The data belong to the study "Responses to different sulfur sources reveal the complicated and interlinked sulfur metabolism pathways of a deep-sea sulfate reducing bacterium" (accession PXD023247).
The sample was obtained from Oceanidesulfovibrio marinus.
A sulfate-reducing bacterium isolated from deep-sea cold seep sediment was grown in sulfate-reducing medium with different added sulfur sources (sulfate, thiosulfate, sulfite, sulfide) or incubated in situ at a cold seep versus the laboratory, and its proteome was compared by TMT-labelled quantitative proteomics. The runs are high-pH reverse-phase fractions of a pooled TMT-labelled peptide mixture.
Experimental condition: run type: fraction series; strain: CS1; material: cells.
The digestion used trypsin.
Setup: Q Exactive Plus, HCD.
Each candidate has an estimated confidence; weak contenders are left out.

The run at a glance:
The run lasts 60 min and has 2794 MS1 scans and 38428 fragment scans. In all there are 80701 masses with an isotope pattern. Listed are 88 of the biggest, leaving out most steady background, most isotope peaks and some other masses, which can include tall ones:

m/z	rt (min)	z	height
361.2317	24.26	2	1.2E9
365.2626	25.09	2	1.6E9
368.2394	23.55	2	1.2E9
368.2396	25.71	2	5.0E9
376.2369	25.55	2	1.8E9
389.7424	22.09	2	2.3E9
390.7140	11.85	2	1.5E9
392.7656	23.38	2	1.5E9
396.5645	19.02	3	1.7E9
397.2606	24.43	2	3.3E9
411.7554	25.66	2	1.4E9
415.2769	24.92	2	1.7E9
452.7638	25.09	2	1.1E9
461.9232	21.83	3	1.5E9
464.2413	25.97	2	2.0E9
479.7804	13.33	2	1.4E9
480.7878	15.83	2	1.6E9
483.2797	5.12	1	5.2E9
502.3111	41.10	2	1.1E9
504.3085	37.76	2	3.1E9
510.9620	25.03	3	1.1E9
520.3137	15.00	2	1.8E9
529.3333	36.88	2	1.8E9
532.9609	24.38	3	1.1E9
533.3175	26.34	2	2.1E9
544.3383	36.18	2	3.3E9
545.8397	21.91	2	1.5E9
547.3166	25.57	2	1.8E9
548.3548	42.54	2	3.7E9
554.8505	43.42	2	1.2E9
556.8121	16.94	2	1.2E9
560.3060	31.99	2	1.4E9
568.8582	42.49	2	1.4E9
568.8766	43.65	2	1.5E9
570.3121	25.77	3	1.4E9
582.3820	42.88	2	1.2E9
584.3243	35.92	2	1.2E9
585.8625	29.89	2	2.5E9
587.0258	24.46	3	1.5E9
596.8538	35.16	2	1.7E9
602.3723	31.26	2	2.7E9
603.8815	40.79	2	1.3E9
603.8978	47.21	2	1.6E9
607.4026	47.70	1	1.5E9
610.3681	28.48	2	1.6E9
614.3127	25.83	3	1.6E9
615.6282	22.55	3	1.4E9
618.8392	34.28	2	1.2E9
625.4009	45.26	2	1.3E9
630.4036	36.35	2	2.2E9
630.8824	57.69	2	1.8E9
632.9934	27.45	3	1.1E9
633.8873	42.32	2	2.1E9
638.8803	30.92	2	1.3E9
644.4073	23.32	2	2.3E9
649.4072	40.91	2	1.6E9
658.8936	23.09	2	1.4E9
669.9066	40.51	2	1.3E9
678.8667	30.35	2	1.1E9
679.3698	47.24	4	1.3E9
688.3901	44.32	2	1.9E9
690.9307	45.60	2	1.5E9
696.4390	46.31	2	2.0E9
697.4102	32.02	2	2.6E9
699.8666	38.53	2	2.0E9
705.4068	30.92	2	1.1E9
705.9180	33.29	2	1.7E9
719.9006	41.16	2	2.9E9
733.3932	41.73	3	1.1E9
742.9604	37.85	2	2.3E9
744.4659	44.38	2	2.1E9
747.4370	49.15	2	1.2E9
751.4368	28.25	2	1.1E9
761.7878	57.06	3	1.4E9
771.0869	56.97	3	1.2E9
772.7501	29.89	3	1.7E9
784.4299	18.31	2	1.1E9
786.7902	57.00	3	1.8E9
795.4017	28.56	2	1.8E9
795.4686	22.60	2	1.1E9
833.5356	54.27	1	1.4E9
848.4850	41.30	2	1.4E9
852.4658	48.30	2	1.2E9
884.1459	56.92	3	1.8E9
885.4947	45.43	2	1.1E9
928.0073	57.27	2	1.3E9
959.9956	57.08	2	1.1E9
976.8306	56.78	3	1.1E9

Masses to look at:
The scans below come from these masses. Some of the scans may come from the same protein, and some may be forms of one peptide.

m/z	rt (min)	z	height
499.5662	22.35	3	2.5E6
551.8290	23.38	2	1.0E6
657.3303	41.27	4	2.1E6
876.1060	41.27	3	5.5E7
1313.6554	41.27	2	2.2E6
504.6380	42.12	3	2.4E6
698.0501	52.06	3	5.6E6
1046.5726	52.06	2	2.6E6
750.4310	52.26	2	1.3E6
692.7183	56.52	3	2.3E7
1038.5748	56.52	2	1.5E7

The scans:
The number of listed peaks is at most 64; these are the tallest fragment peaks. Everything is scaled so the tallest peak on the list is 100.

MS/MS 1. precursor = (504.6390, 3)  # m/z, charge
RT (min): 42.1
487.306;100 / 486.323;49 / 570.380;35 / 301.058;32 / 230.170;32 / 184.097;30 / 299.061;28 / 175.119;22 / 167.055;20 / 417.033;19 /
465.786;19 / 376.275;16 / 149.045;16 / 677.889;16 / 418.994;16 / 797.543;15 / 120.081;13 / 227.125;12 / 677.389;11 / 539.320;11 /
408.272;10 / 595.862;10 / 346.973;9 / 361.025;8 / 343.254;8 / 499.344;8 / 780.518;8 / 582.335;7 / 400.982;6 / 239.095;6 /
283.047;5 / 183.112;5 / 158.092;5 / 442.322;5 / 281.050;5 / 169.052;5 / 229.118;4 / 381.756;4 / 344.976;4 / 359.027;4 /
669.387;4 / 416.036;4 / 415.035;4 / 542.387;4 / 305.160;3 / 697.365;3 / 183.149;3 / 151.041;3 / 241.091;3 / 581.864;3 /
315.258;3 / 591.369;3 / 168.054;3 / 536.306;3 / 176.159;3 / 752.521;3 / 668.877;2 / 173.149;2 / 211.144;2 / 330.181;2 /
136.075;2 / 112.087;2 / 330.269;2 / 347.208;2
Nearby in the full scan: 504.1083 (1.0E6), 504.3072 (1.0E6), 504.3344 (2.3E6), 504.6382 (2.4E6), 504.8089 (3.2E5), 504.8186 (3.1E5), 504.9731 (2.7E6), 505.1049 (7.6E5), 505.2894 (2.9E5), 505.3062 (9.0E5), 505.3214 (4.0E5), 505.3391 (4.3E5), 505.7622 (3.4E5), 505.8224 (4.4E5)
Peptide call: (+229.16)-LK(+229.16)DDFLFR, probability 99%
Protein: NYN domain-containing protein (DQK91_09150, A0A6P1ZKG8)
Fragment matches: 230.17 is tag ion, 175.12 is y1, 465.79 is b4^2, 120.08 is imm(F), 539.32 is b5^2, 408.27 is b3^2, 595.86 is b6^2, 343.25 is b1, 582.34 is y4, 158.09 is y1-NH3, 305.16 is y2-NH3, 697.37 is y5, 315.26 is a1, 112.09 is imm(R-NH3)

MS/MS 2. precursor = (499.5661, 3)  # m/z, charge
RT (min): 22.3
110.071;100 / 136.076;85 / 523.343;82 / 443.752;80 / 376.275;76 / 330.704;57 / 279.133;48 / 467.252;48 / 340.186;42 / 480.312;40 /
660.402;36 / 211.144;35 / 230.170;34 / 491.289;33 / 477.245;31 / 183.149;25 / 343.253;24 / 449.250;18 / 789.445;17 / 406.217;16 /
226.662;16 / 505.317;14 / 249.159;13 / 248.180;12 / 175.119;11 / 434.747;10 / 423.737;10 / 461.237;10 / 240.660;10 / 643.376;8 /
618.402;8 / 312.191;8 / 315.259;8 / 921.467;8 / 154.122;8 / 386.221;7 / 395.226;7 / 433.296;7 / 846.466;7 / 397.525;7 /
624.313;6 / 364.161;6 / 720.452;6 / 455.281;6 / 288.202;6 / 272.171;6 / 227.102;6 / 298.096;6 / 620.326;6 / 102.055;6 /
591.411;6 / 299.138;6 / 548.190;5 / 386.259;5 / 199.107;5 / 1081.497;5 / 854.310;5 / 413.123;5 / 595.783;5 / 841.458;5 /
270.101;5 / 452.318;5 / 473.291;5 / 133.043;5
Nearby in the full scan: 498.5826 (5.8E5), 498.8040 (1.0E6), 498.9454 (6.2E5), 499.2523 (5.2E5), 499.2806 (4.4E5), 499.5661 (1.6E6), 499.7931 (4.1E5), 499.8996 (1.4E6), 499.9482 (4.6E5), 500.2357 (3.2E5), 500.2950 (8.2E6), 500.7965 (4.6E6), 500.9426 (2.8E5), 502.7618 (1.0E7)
Peptide call: (+229.16)-IHYYDC(+57.02)HPY, probability 95%
Protein: NYN domain-containing protein (DQK91_09150, A0A6P1ZKG8)
Fragment matches: 110.07 is imm(H), 136.08 is imm(Y), 279.13 is y2, 480.31 is b2, 230.17 is tag ion, 343.25 is b1, 461.24 is b5^2, 240.66 is b2^2, 643.38 is b3, 315.26 is a1, 921.47 is b5, 1081.50 is b6, 854.31 is y6, 413.12 is int. DC(+57.02)H, 452.32 is a2, 133.04 is imm(C(cam))

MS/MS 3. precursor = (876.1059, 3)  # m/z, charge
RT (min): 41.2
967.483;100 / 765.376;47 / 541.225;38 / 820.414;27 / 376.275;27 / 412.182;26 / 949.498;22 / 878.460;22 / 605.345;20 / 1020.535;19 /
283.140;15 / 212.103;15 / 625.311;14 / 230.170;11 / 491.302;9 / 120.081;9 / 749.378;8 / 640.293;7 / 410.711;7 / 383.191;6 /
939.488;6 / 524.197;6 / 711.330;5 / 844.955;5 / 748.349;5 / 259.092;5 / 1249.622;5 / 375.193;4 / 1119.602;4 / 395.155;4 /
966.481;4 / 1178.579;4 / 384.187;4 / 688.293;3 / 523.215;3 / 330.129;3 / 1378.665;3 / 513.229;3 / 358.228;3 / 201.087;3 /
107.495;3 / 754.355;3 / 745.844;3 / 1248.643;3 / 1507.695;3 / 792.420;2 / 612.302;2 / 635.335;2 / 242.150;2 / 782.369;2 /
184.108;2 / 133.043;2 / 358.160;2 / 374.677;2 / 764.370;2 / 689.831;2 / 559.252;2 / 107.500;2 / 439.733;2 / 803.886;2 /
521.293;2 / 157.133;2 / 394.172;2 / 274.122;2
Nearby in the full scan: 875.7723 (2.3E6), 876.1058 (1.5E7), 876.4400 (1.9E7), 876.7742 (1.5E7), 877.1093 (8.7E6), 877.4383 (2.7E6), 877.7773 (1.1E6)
Peptide call: (+229.16)-QYNNAFPNAEEVAAIC(+57.02)NDK(+229.16), probability 99%
Protein: NYN domain-containing protein (DQK91_09150, A0A6P1ZKG8)
Fragment matches: 967.48 is b6, 765.38 is y4, 541.23 is int. PNAEE, 820.41 is b5, 376.28 is y1, 412.18 is int. PNAE, 949.50 is y6, 878.46 is y5, 605.35 is y3, 1020.54 is y7, 283.14 is int. PNA, 212.10 is int. PN, 230.17 is tag ion, 491.30 is y2, 120.08 is imm(F), 749.38 is b4, 640.29 is int. PNAEEV, 383.19 is y4^2, 939.49 is a6, 748.35 is y4-NH3, 259.09 is int. EE, 1249.62 is b9, 1119.60 is y8, 1178.58 is b8, 330.13 is int. AEE, 1378.67 is b10, 358.23 is b1, 201.09 is int. AE, 1248.64 is y9, 1507.70 is b11, 792.42 is a5, 635.34 is b3, 242.15 is int. VAA, 184.11 is int. PN-CO, 133.04 is imm(C(cam)), 358.16 is int. EEV, 374.68 is y4-NH3^2, 439.73 is y5^2, 521.29 is b2, 274.12 is int. IC(+57.02)

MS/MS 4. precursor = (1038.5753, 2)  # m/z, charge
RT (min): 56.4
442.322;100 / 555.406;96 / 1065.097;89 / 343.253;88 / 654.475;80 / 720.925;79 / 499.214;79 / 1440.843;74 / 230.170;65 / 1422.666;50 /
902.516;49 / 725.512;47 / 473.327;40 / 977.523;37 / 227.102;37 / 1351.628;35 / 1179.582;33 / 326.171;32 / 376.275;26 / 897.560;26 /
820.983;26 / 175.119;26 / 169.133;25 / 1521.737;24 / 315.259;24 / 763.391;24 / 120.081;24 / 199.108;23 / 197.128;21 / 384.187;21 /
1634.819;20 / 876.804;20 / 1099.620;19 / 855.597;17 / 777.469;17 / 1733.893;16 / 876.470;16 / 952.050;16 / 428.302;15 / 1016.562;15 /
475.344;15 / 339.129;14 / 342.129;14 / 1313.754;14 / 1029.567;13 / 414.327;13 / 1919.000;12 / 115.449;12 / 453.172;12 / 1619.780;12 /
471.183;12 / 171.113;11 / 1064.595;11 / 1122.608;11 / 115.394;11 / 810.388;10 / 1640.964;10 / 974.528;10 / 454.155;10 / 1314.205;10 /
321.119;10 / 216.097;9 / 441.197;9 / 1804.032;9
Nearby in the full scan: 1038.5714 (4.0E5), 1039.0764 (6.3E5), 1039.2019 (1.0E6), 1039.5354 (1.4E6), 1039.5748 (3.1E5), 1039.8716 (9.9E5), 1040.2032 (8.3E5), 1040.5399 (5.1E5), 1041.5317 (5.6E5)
Peptide call: (+229.16)-LVLVAGDSDLTPAMAFAR, probability 99%
Protein: NYN domain-containing protein (DQK91_09150, A0A6P1ZKG8)
Fragment matches: 442.32 is b2, 555.41 is b3, 343.25 is b1, 654.48 is b4, 230.17 is tag ion, 1422.67 is y14, 725.51 is b5, 977.52 is y9, 1351.63 is y13, 1179.58 is y11, 897.56 is b7, 175.12 is y1, 1521.74 is y15, 315.26 is a1, 763.39 is y7, 120.08 is imm(F), 199.11 is int. TP, 1634.82 is y16, 1099.62 is b9, 1733.89 is y17, 1313.75 is b11, 1029.57 is precursor-H2O^2, 414.33 is a2, 171.11 is int. VA

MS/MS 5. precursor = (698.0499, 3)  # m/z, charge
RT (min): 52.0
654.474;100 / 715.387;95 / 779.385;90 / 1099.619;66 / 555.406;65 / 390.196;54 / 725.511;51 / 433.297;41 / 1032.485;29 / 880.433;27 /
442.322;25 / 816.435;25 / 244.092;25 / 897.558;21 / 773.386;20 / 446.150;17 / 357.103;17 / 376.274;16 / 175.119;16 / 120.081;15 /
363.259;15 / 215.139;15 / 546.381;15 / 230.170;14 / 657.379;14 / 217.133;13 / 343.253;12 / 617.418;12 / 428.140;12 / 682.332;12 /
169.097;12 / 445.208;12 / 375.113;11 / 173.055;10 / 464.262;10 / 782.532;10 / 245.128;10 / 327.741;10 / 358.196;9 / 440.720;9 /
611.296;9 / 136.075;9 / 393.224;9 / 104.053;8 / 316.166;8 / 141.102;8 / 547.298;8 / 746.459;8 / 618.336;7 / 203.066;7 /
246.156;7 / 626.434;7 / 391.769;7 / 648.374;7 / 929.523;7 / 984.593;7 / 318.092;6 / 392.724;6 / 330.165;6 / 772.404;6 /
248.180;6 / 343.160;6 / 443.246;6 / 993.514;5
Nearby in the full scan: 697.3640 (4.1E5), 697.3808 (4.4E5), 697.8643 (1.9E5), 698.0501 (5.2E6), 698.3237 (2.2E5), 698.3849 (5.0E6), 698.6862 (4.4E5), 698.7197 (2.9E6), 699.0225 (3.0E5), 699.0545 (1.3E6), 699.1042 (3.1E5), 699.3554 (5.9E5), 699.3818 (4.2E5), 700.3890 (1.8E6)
Against scan 4, the neutral mass is about 15.99 Da heavier. Recurring here: scan 4's b1, b2, b3, b4, b5, b7, b9 and y1. Shifted by that mass: scan 4's y7 to 779.39, y9 to 993.51.
Peptide call: (+229.16)-LVLVAGDSDLTPAM(+15.99)AFAR, probability 99%
Protein: NYN domain-containing protein (DQK91_09150, A0A6P1ZKG8)
Fragment matches: 654.47 is b4, 715.39 is y7-CH4SO, 779.39 is y7, 1099.62 is b9, 555.41 is b3, 390.20 is y7^2, 725.51 is b5, 880.43 is y8, 442.32 is b2, 816.44 is y8-CH4SO, 244.09 is int. AGD, 897.56 is b7, 175.12 is y1, 120.08 is imm(F), 215.14 is int. LT, 230.17 is tag ion, 343.25 is b1, 682.33 is y6, 169.10 is int. PA, 375.11 is int. GDSD, 173.06 is int. GD, 464.26 is y4, 782.53 is b6, 358.20 is y7-CH4SO^2, 440.72 is y8^2, 611.30 is y5, 393.22 is y3, 104.05 is imm(M), 141.10 is int. PA-CO, 547.30 is y5-CH4SO, 618.34 is y6-CH4SO, 203.07 is int. DS, 246.16 is y2, 929.52 is y9-CH4SO, 984.59 is b8, 318.09 is int. DSD, 330.17 is int. DLT, 343.16 is int. VAGD, 993.51 is y9
Looks chimeric with: (+229.16)-EIDADMQPFAEALGK(+229.16) [z=3] - 376.27 is y1, 433.30 is y2, 546.38 is y3, 617.42 is y4, 746.46 is y5, 773.39 is b5, 1032.49 is b7

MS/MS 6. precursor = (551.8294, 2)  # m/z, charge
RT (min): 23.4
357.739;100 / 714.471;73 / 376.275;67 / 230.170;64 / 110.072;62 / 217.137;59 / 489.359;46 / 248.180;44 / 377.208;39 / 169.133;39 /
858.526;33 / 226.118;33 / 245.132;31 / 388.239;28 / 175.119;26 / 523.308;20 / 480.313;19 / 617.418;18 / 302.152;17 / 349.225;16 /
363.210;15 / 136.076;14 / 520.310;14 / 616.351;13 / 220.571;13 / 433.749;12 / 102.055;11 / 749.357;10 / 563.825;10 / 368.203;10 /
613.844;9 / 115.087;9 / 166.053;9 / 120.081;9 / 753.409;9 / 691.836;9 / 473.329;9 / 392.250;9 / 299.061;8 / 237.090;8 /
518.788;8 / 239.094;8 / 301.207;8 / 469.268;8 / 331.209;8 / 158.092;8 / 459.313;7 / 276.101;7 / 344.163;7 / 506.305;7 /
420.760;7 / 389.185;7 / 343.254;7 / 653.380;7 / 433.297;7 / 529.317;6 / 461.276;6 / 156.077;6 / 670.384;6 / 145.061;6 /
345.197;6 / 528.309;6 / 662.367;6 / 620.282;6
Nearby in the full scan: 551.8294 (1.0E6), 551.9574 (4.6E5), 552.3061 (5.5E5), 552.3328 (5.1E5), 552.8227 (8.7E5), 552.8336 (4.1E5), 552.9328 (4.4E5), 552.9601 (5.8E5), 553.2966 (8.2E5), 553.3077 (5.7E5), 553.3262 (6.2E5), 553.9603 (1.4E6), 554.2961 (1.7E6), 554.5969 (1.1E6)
Peptide call: IMGSPQLK(+229.16), probability 99%
Protein: NYN domain-containing protein (DQK91_09150, A0A6P1ZKG8)
Fragment matches: 357.74 is y4^2, 714.47 is y4, 376.28 is y1, 230.17 is tag ion, 217.14 is a2, 489.36 is y2, 858.53 is y6, 245.13 is b2, 617.42 is y3, 302.15 is b3, 349.23 is y4-NH3^2, 392.25 is y5-H2O^2, 276.10 is int. MGS, 420.76 is y6-H2O^2, 389.19 is b4

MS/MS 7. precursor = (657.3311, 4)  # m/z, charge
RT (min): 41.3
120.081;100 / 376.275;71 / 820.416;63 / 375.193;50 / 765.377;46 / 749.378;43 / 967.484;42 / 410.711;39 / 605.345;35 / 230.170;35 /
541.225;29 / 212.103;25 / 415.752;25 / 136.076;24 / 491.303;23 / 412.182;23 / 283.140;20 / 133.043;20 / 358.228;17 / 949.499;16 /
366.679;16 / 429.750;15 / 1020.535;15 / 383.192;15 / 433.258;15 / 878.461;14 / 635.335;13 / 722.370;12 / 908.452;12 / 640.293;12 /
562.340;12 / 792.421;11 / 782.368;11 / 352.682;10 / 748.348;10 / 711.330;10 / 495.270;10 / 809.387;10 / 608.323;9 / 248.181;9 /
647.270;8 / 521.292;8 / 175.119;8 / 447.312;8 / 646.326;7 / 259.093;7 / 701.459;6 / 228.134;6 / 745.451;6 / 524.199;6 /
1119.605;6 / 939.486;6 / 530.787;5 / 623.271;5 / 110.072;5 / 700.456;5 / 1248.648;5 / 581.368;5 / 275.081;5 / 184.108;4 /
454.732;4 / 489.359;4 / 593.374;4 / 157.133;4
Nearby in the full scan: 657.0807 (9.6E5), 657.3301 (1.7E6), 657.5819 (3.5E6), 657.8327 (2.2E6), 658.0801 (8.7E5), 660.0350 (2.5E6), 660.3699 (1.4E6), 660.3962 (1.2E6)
The same neutral mass as scan 3, in a different charge state and at about the same time. Shared peaks include scan 3's y3, y4, y4^2, y5, y6, y7, y8 and y9.
Peptide call: (+229.16)-QYNNAFPNAEEVAAIC(+57.02)NDK(+229.16), probability 99%
Protein: NYN domain-containing protein (DQK91_09150, A0A6P1ZKG8)
Fragment matches: 120.08 is imm(F), 376.28 is y1, 820.42 is b5, 765.38 is y4, 749.38 is b4, 967.48 is b6, 605.35 is y3, 230.17 is tag ion, 541.23 is int. PNAEE, 212.10 is int. PN, 136.08 is imm(Y), 491.30 is y2, 412.18 is int. PNAE, 283.14 is int. PNA, 133.04 is imm(C(cam)), 358.23 is b1, 949.50 is y6, 1020.54 is y7, 383.19 is y4^2, 878.46 is y5, 635.34 is b3, 640.29 is int. PNAEEV, 792.42 is a5, 748.35 is y4-NH3, 521.29 is b2, 259.09 is int. EE, 1119.61 is y8, 939.49 is a6, 1248.65 is y9, 275.08 is int. C(+57.02)N, 184.11 is int. PN-CO
Looks chimeric with: (+229.16)-EATDYVINLC(+57.02)GEK(+229.16) [z=3] - 562.34 is y3, 646.33 is b4, 722.37 is y4, 809.39 is b5, 908.45 is b6

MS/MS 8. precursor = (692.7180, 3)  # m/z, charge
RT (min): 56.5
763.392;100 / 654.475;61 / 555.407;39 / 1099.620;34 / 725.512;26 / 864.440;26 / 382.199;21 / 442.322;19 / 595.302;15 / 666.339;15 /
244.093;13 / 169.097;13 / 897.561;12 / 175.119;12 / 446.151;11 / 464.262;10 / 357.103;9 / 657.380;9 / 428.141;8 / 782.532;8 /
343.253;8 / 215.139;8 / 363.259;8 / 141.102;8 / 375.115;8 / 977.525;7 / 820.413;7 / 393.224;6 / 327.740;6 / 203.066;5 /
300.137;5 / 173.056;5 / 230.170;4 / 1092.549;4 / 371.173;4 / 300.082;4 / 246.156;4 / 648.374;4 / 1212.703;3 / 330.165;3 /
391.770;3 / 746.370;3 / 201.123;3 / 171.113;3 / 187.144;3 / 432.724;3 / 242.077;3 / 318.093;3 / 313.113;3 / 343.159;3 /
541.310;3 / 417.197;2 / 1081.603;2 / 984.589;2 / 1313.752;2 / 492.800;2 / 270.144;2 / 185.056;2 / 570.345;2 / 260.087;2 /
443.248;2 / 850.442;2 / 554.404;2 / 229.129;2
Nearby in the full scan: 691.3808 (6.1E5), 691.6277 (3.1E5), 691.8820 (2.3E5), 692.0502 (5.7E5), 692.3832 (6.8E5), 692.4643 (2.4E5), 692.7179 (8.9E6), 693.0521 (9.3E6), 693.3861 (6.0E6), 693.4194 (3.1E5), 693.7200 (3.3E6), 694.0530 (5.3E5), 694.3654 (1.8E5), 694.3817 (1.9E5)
The same neutral mass as scan 4, in a different charge state and at about the same time. The peaks in common include that scan's b4, b5, b7, b9, b11, y1, y7 and y9.
Peptide call: (+229.16)-LVLVAGDSDLTPAMAFAR, probability 99%
Protein: NYN domain-containing protein (DQK91_09150, A0A6P1ZKG8)
Fragment matches: 763.39 is y7, 654.48 is b4, 555.41 is b3, 1099.62 is b9, 725.51 is b5, 864.44 is y8, 382.20 is y7^2, 442.32 is b2, 595.30 is y5, 666.34 is y6, 244.09 is int. AGD, 169.10 is int. PA, 897.56 is b7, 175.12 is y1, 464.26 is y4, 782.53 is b6, 343.25 is b1, 215.14 is int. LT, 141.10 is int. PA-CO, 375.12 is int. GDSD, 977.53 is y9, 393.22 is y3, 203.07 is int. DS, 300.14 is int. PAM, 173.06 is int. GD, 230.17 is tag ion, 1092.55 is y10, 371.17 is int. PAMA, 300.08 is int. DSD-H2O, 246.16 is y2, 1212.70 is b10, 330.17 is int. DLT, 746.37 is y7-NH3, 171.11 is int. VA, 187.14 is int. LT-CO, 432.72 is y8^2, 242.08 is int. GDS-H2O, 318.09 is int. DSD, 343.16 is int. VAGD, 417.20 is int. SDLT, 1081.60 is b9-H2O, 984.59 is b8, 1313.75 is b11, 270.14 is int. TPA, 185.06 is int. DS-H2O, 260.09 is int. GDS, 229.13 is y2-NH3

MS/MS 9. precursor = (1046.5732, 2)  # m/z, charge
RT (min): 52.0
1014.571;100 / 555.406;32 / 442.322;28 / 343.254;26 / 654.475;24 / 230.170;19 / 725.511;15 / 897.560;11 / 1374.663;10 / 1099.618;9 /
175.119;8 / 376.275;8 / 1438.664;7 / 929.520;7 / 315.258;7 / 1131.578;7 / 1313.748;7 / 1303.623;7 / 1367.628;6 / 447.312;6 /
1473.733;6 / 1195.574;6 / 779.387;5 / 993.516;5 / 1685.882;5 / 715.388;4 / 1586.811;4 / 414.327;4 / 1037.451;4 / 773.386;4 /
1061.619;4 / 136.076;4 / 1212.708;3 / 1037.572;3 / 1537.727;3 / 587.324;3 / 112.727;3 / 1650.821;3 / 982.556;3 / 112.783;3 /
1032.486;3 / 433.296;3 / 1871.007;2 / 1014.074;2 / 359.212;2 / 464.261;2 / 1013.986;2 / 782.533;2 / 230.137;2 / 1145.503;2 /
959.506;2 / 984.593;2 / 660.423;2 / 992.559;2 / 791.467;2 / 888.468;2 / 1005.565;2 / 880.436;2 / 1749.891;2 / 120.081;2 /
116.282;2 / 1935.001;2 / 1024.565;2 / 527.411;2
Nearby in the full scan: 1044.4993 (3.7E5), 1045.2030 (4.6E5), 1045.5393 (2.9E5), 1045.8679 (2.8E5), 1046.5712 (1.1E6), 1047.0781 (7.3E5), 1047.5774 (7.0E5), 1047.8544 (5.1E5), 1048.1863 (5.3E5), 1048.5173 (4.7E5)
Same neutral mass as scan 5, in a different charge state and at about the same time. Shared peaks include that scan's b7, b8, b9, y1, y4, y7, y8 and y9.
Peptide call: (+229.16)-LVLVAGDSDLTPAM(+15.99)AFAR, probability 99%
Protein: NYN domain-containing protein (DQK91_09150, A0A6P1ZKG8)
Fragment matches: 1014.57 is precursor-CH4SO^2, 555.41 is b3, 442.32 is b2, 343.25 is b1, 654.48 is b4, 230.17 is tag ion, 725.51 is b5, 897.56 is b7, 1374.66 is y14-CH4SO, 1099.62 is b9, 175.12 is y1, 1438.66 is y14, 929.52 is y9-CH4SO, 315.26 is a1, 1131.58 is y11-CH4SO, 1313.75 is b11, 1303.62 is y13-CH4SO, 1367.63 is y13, 1473.73 is y15-CH4SO, 1195.57 is y11, 779.39 is y7, 993.52 is y9, 1685.88 is y17-CH4SO, 715.39 is y7-CH4SO, 1586.81 is y16-CH4SO, 414.33 is a2, 1212.71 is b10, 1037.57 is precursor-H2O^2, 1537.73 is y15, 1650.82 is y16, 464.26 is y4, 782.53 is b6, 984.59 is b8, 880.44 is y8, 1749.89 is y17, 120.08 is imm(F), 527.41 is a3
Looks chimeric with: (+229.16)-EIDADMQPFAEALGK(+229.16) [z=2] - 376.28 is y1, 433.30 is y2, 587.32 is b3, 773.39 is b5, 1032.49 is b7, 1061.62 is y8

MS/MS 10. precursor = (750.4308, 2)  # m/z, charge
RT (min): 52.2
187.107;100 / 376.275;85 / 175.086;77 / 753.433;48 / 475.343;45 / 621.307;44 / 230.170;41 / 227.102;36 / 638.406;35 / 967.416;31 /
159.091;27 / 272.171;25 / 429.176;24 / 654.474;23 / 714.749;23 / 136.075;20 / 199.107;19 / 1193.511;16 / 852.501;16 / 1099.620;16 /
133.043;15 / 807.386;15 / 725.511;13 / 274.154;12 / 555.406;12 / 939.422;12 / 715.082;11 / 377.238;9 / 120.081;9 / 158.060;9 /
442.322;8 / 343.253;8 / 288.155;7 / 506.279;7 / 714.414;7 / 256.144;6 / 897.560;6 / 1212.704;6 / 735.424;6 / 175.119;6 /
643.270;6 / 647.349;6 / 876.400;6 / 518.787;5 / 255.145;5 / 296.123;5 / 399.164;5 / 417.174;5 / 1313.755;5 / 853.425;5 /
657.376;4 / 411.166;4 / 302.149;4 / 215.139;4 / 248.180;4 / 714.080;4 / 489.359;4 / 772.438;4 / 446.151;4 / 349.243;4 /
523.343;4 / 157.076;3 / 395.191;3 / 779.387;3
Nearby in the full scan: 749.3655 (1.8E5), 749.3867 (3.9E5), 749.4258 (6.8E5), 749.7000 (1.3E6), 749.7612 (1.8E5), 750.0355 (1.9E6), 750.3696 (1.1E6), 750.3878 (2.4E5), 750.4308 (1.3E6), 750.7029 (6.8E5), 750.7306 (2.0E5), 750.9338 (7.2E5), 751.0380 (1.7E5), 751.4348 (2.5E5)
Relative to scan 8, the neutral mass is about 576.29 Da lighter. The peaks in common include scan 8's b2, b3, b4, b5, b7, b9, b10 and b11. Shifted by that mass: that scan's y7 to 187.11 (y2 here), y8 to 288.16 (y3 here).
Peptide call: (+229.16)-LVLVAGDSDLTPA, probability 99%
Protein: NYN domain-containing protein (DQK91_09150, A0A6P1ZKG8)
Fragment matches: 187.11 is y2, 230.17 is tag ion, 654.47 is b4, 1099.62 is b9, 725.51 is b5, 555.41 is b3, 442.32 is b2, 343.25 is b1, 288.16 is y3, 897.56 is b7, 1212.70 is b10, 1313.76 is b11

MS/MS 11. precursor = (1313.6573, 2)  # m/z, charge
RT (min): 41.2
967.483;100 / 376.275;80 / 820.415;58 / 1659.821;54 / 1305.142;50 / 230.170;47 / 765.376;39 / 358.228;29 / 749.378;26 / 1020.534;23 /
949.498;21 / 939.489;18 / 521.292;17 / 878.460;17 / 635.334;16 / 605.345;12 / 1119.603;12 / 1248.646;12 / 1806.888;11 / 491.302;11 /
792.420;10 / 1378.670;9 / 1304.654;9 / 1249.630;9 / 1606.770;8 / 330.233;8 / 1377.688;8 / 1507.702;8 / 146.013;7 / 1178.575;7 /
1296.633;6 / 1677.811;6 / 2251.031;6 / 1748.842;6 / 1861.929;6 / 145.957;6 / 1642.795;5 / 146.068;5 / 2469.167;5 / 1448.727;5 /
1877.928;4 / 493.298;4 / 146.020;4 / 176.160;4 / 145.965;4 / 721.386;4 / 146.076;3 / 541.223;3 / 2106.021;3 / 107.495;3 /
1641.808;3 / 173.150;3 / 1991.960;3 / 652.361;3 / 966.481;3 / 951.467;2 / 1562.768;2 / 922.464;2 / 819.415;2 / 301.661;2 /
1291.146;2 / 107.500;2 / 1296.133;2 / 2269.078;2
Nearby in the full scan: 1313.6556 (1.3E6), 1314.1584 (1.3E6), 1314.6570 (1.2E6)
Same neutral mass as scan 3, at another charge and at about the same time. The peaks in common include that scan's y2, y3, y4, y5, y6, y7, y8 and y9.
Peptide call: (+229.16)-QYNNAFPNAEEVAAIC(+57.02)NDK(+229.16), probability 99%
Protein: NYN domain-containing protein (DQK91_09150, A0A6P1ZKG8)
Fragment matches: 967.48 is b6, 376.28 is y1, 820.42 is b5, 1659.82 is y13, 1305.14 is precursor-NH3^2, 230.17 is tag ion, 765.38 is y4, 358.23 is b1, 749.38 is b4, 1020.53 is y7, 949.50 is y6, 939.49 is a6, 521.29 is b2, 878.46 is y5, 635.33 is b3, 605.35 is y3, 1119.60 is y8, 1248.65 is y9, 1806.89 is y14, 491.30 is y2, 792.42 is a5, 1378.67 is b10, 1304.65 is precursor-H2O^2, 1606.77 is b12, 330.23 is a1, 1377.69 is y10, 1507.70 is b11, 1178.58 is b8, 1677.81 is b13, 2251.03 is b18, 1748.84 is b14, 1861.93 is b15, 1642.80 is y13-NH3, 1448.73 is y11, 1877.93 is y15, 493.30 is a2, 721.39 is a4, 541.22 is int. PNAEE, 2106.02 is y17, 1641.81 is y13-H2O, 1991.96 is y16, 1562.77 is y12, 2269.08 is y18

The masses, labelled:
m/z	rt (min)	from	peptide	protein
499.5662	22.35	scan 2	(+229.16)-IHYYDC(+57.02)HPY	NYN domain-containing protein (A0A6P1ZKG8)
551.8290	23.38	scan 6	IMGSPQLK(+229.16)	NYN domain-containing protein (A0A6P1ZKG8)
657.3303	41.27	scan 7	(+229.16)-QYNNAFPNAEEVAAIC(+57.02)NDK(+229.16)	NYN domain-containing protein (A0A6P1ZKG8)
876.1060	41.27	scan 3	(+229.16)-QYNNAFPNAEEVAAIC(+57.02)NDK(+229.16)	NYN domain-containing protein (A0A6P1ZKG8)
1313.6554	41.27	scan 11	(+229.16)-QYNNAFPNAEEVAAIC(+57.02)NDK(+229.16)	NYN domain-containing protein (A0A6P1ZKG8)
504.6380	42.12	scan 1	(+229.16)-LK(+229.16)DDFLFR	NYN domain-containing protein (A0A6P1ZKG8)
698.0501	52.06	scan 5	(+229.16)-LVLVAGDSDLTPAM(+15.99)AFAR	NYN domain-containing protein (A0A6P1ZKG8)
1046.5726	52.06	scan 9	(+229.16)-LVLVAGDSDLTPAM(+15.99)AFAR	NYN domain-containing protein (A0A6P1ZKG8)
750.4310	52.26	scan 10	(+229.16)-LVLVAGDSDLTPA	NYN domain-containing protein (A0A6P1ZKG8)
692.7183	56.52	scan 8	(+229.16)-LVLVAGDSDLTPAMAFAR	NYN domain-containing protein (A0A6P1ZKG8)
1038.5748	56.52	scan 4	(+229.16)-LVLVAGDSDLTPAMAFAR	NYN domain-containing protein (A0A6P1ZKG8)

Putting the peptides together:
- Scans 1, 2, 3, 4, 5, 6, 7, 8, 9, 10 and 11: 6 peptides of NYN domain-containing protein (DQK91_09150, A0A6P1ZKG8). These scans cover residues 62-103 and 203-220 of its 251 residues.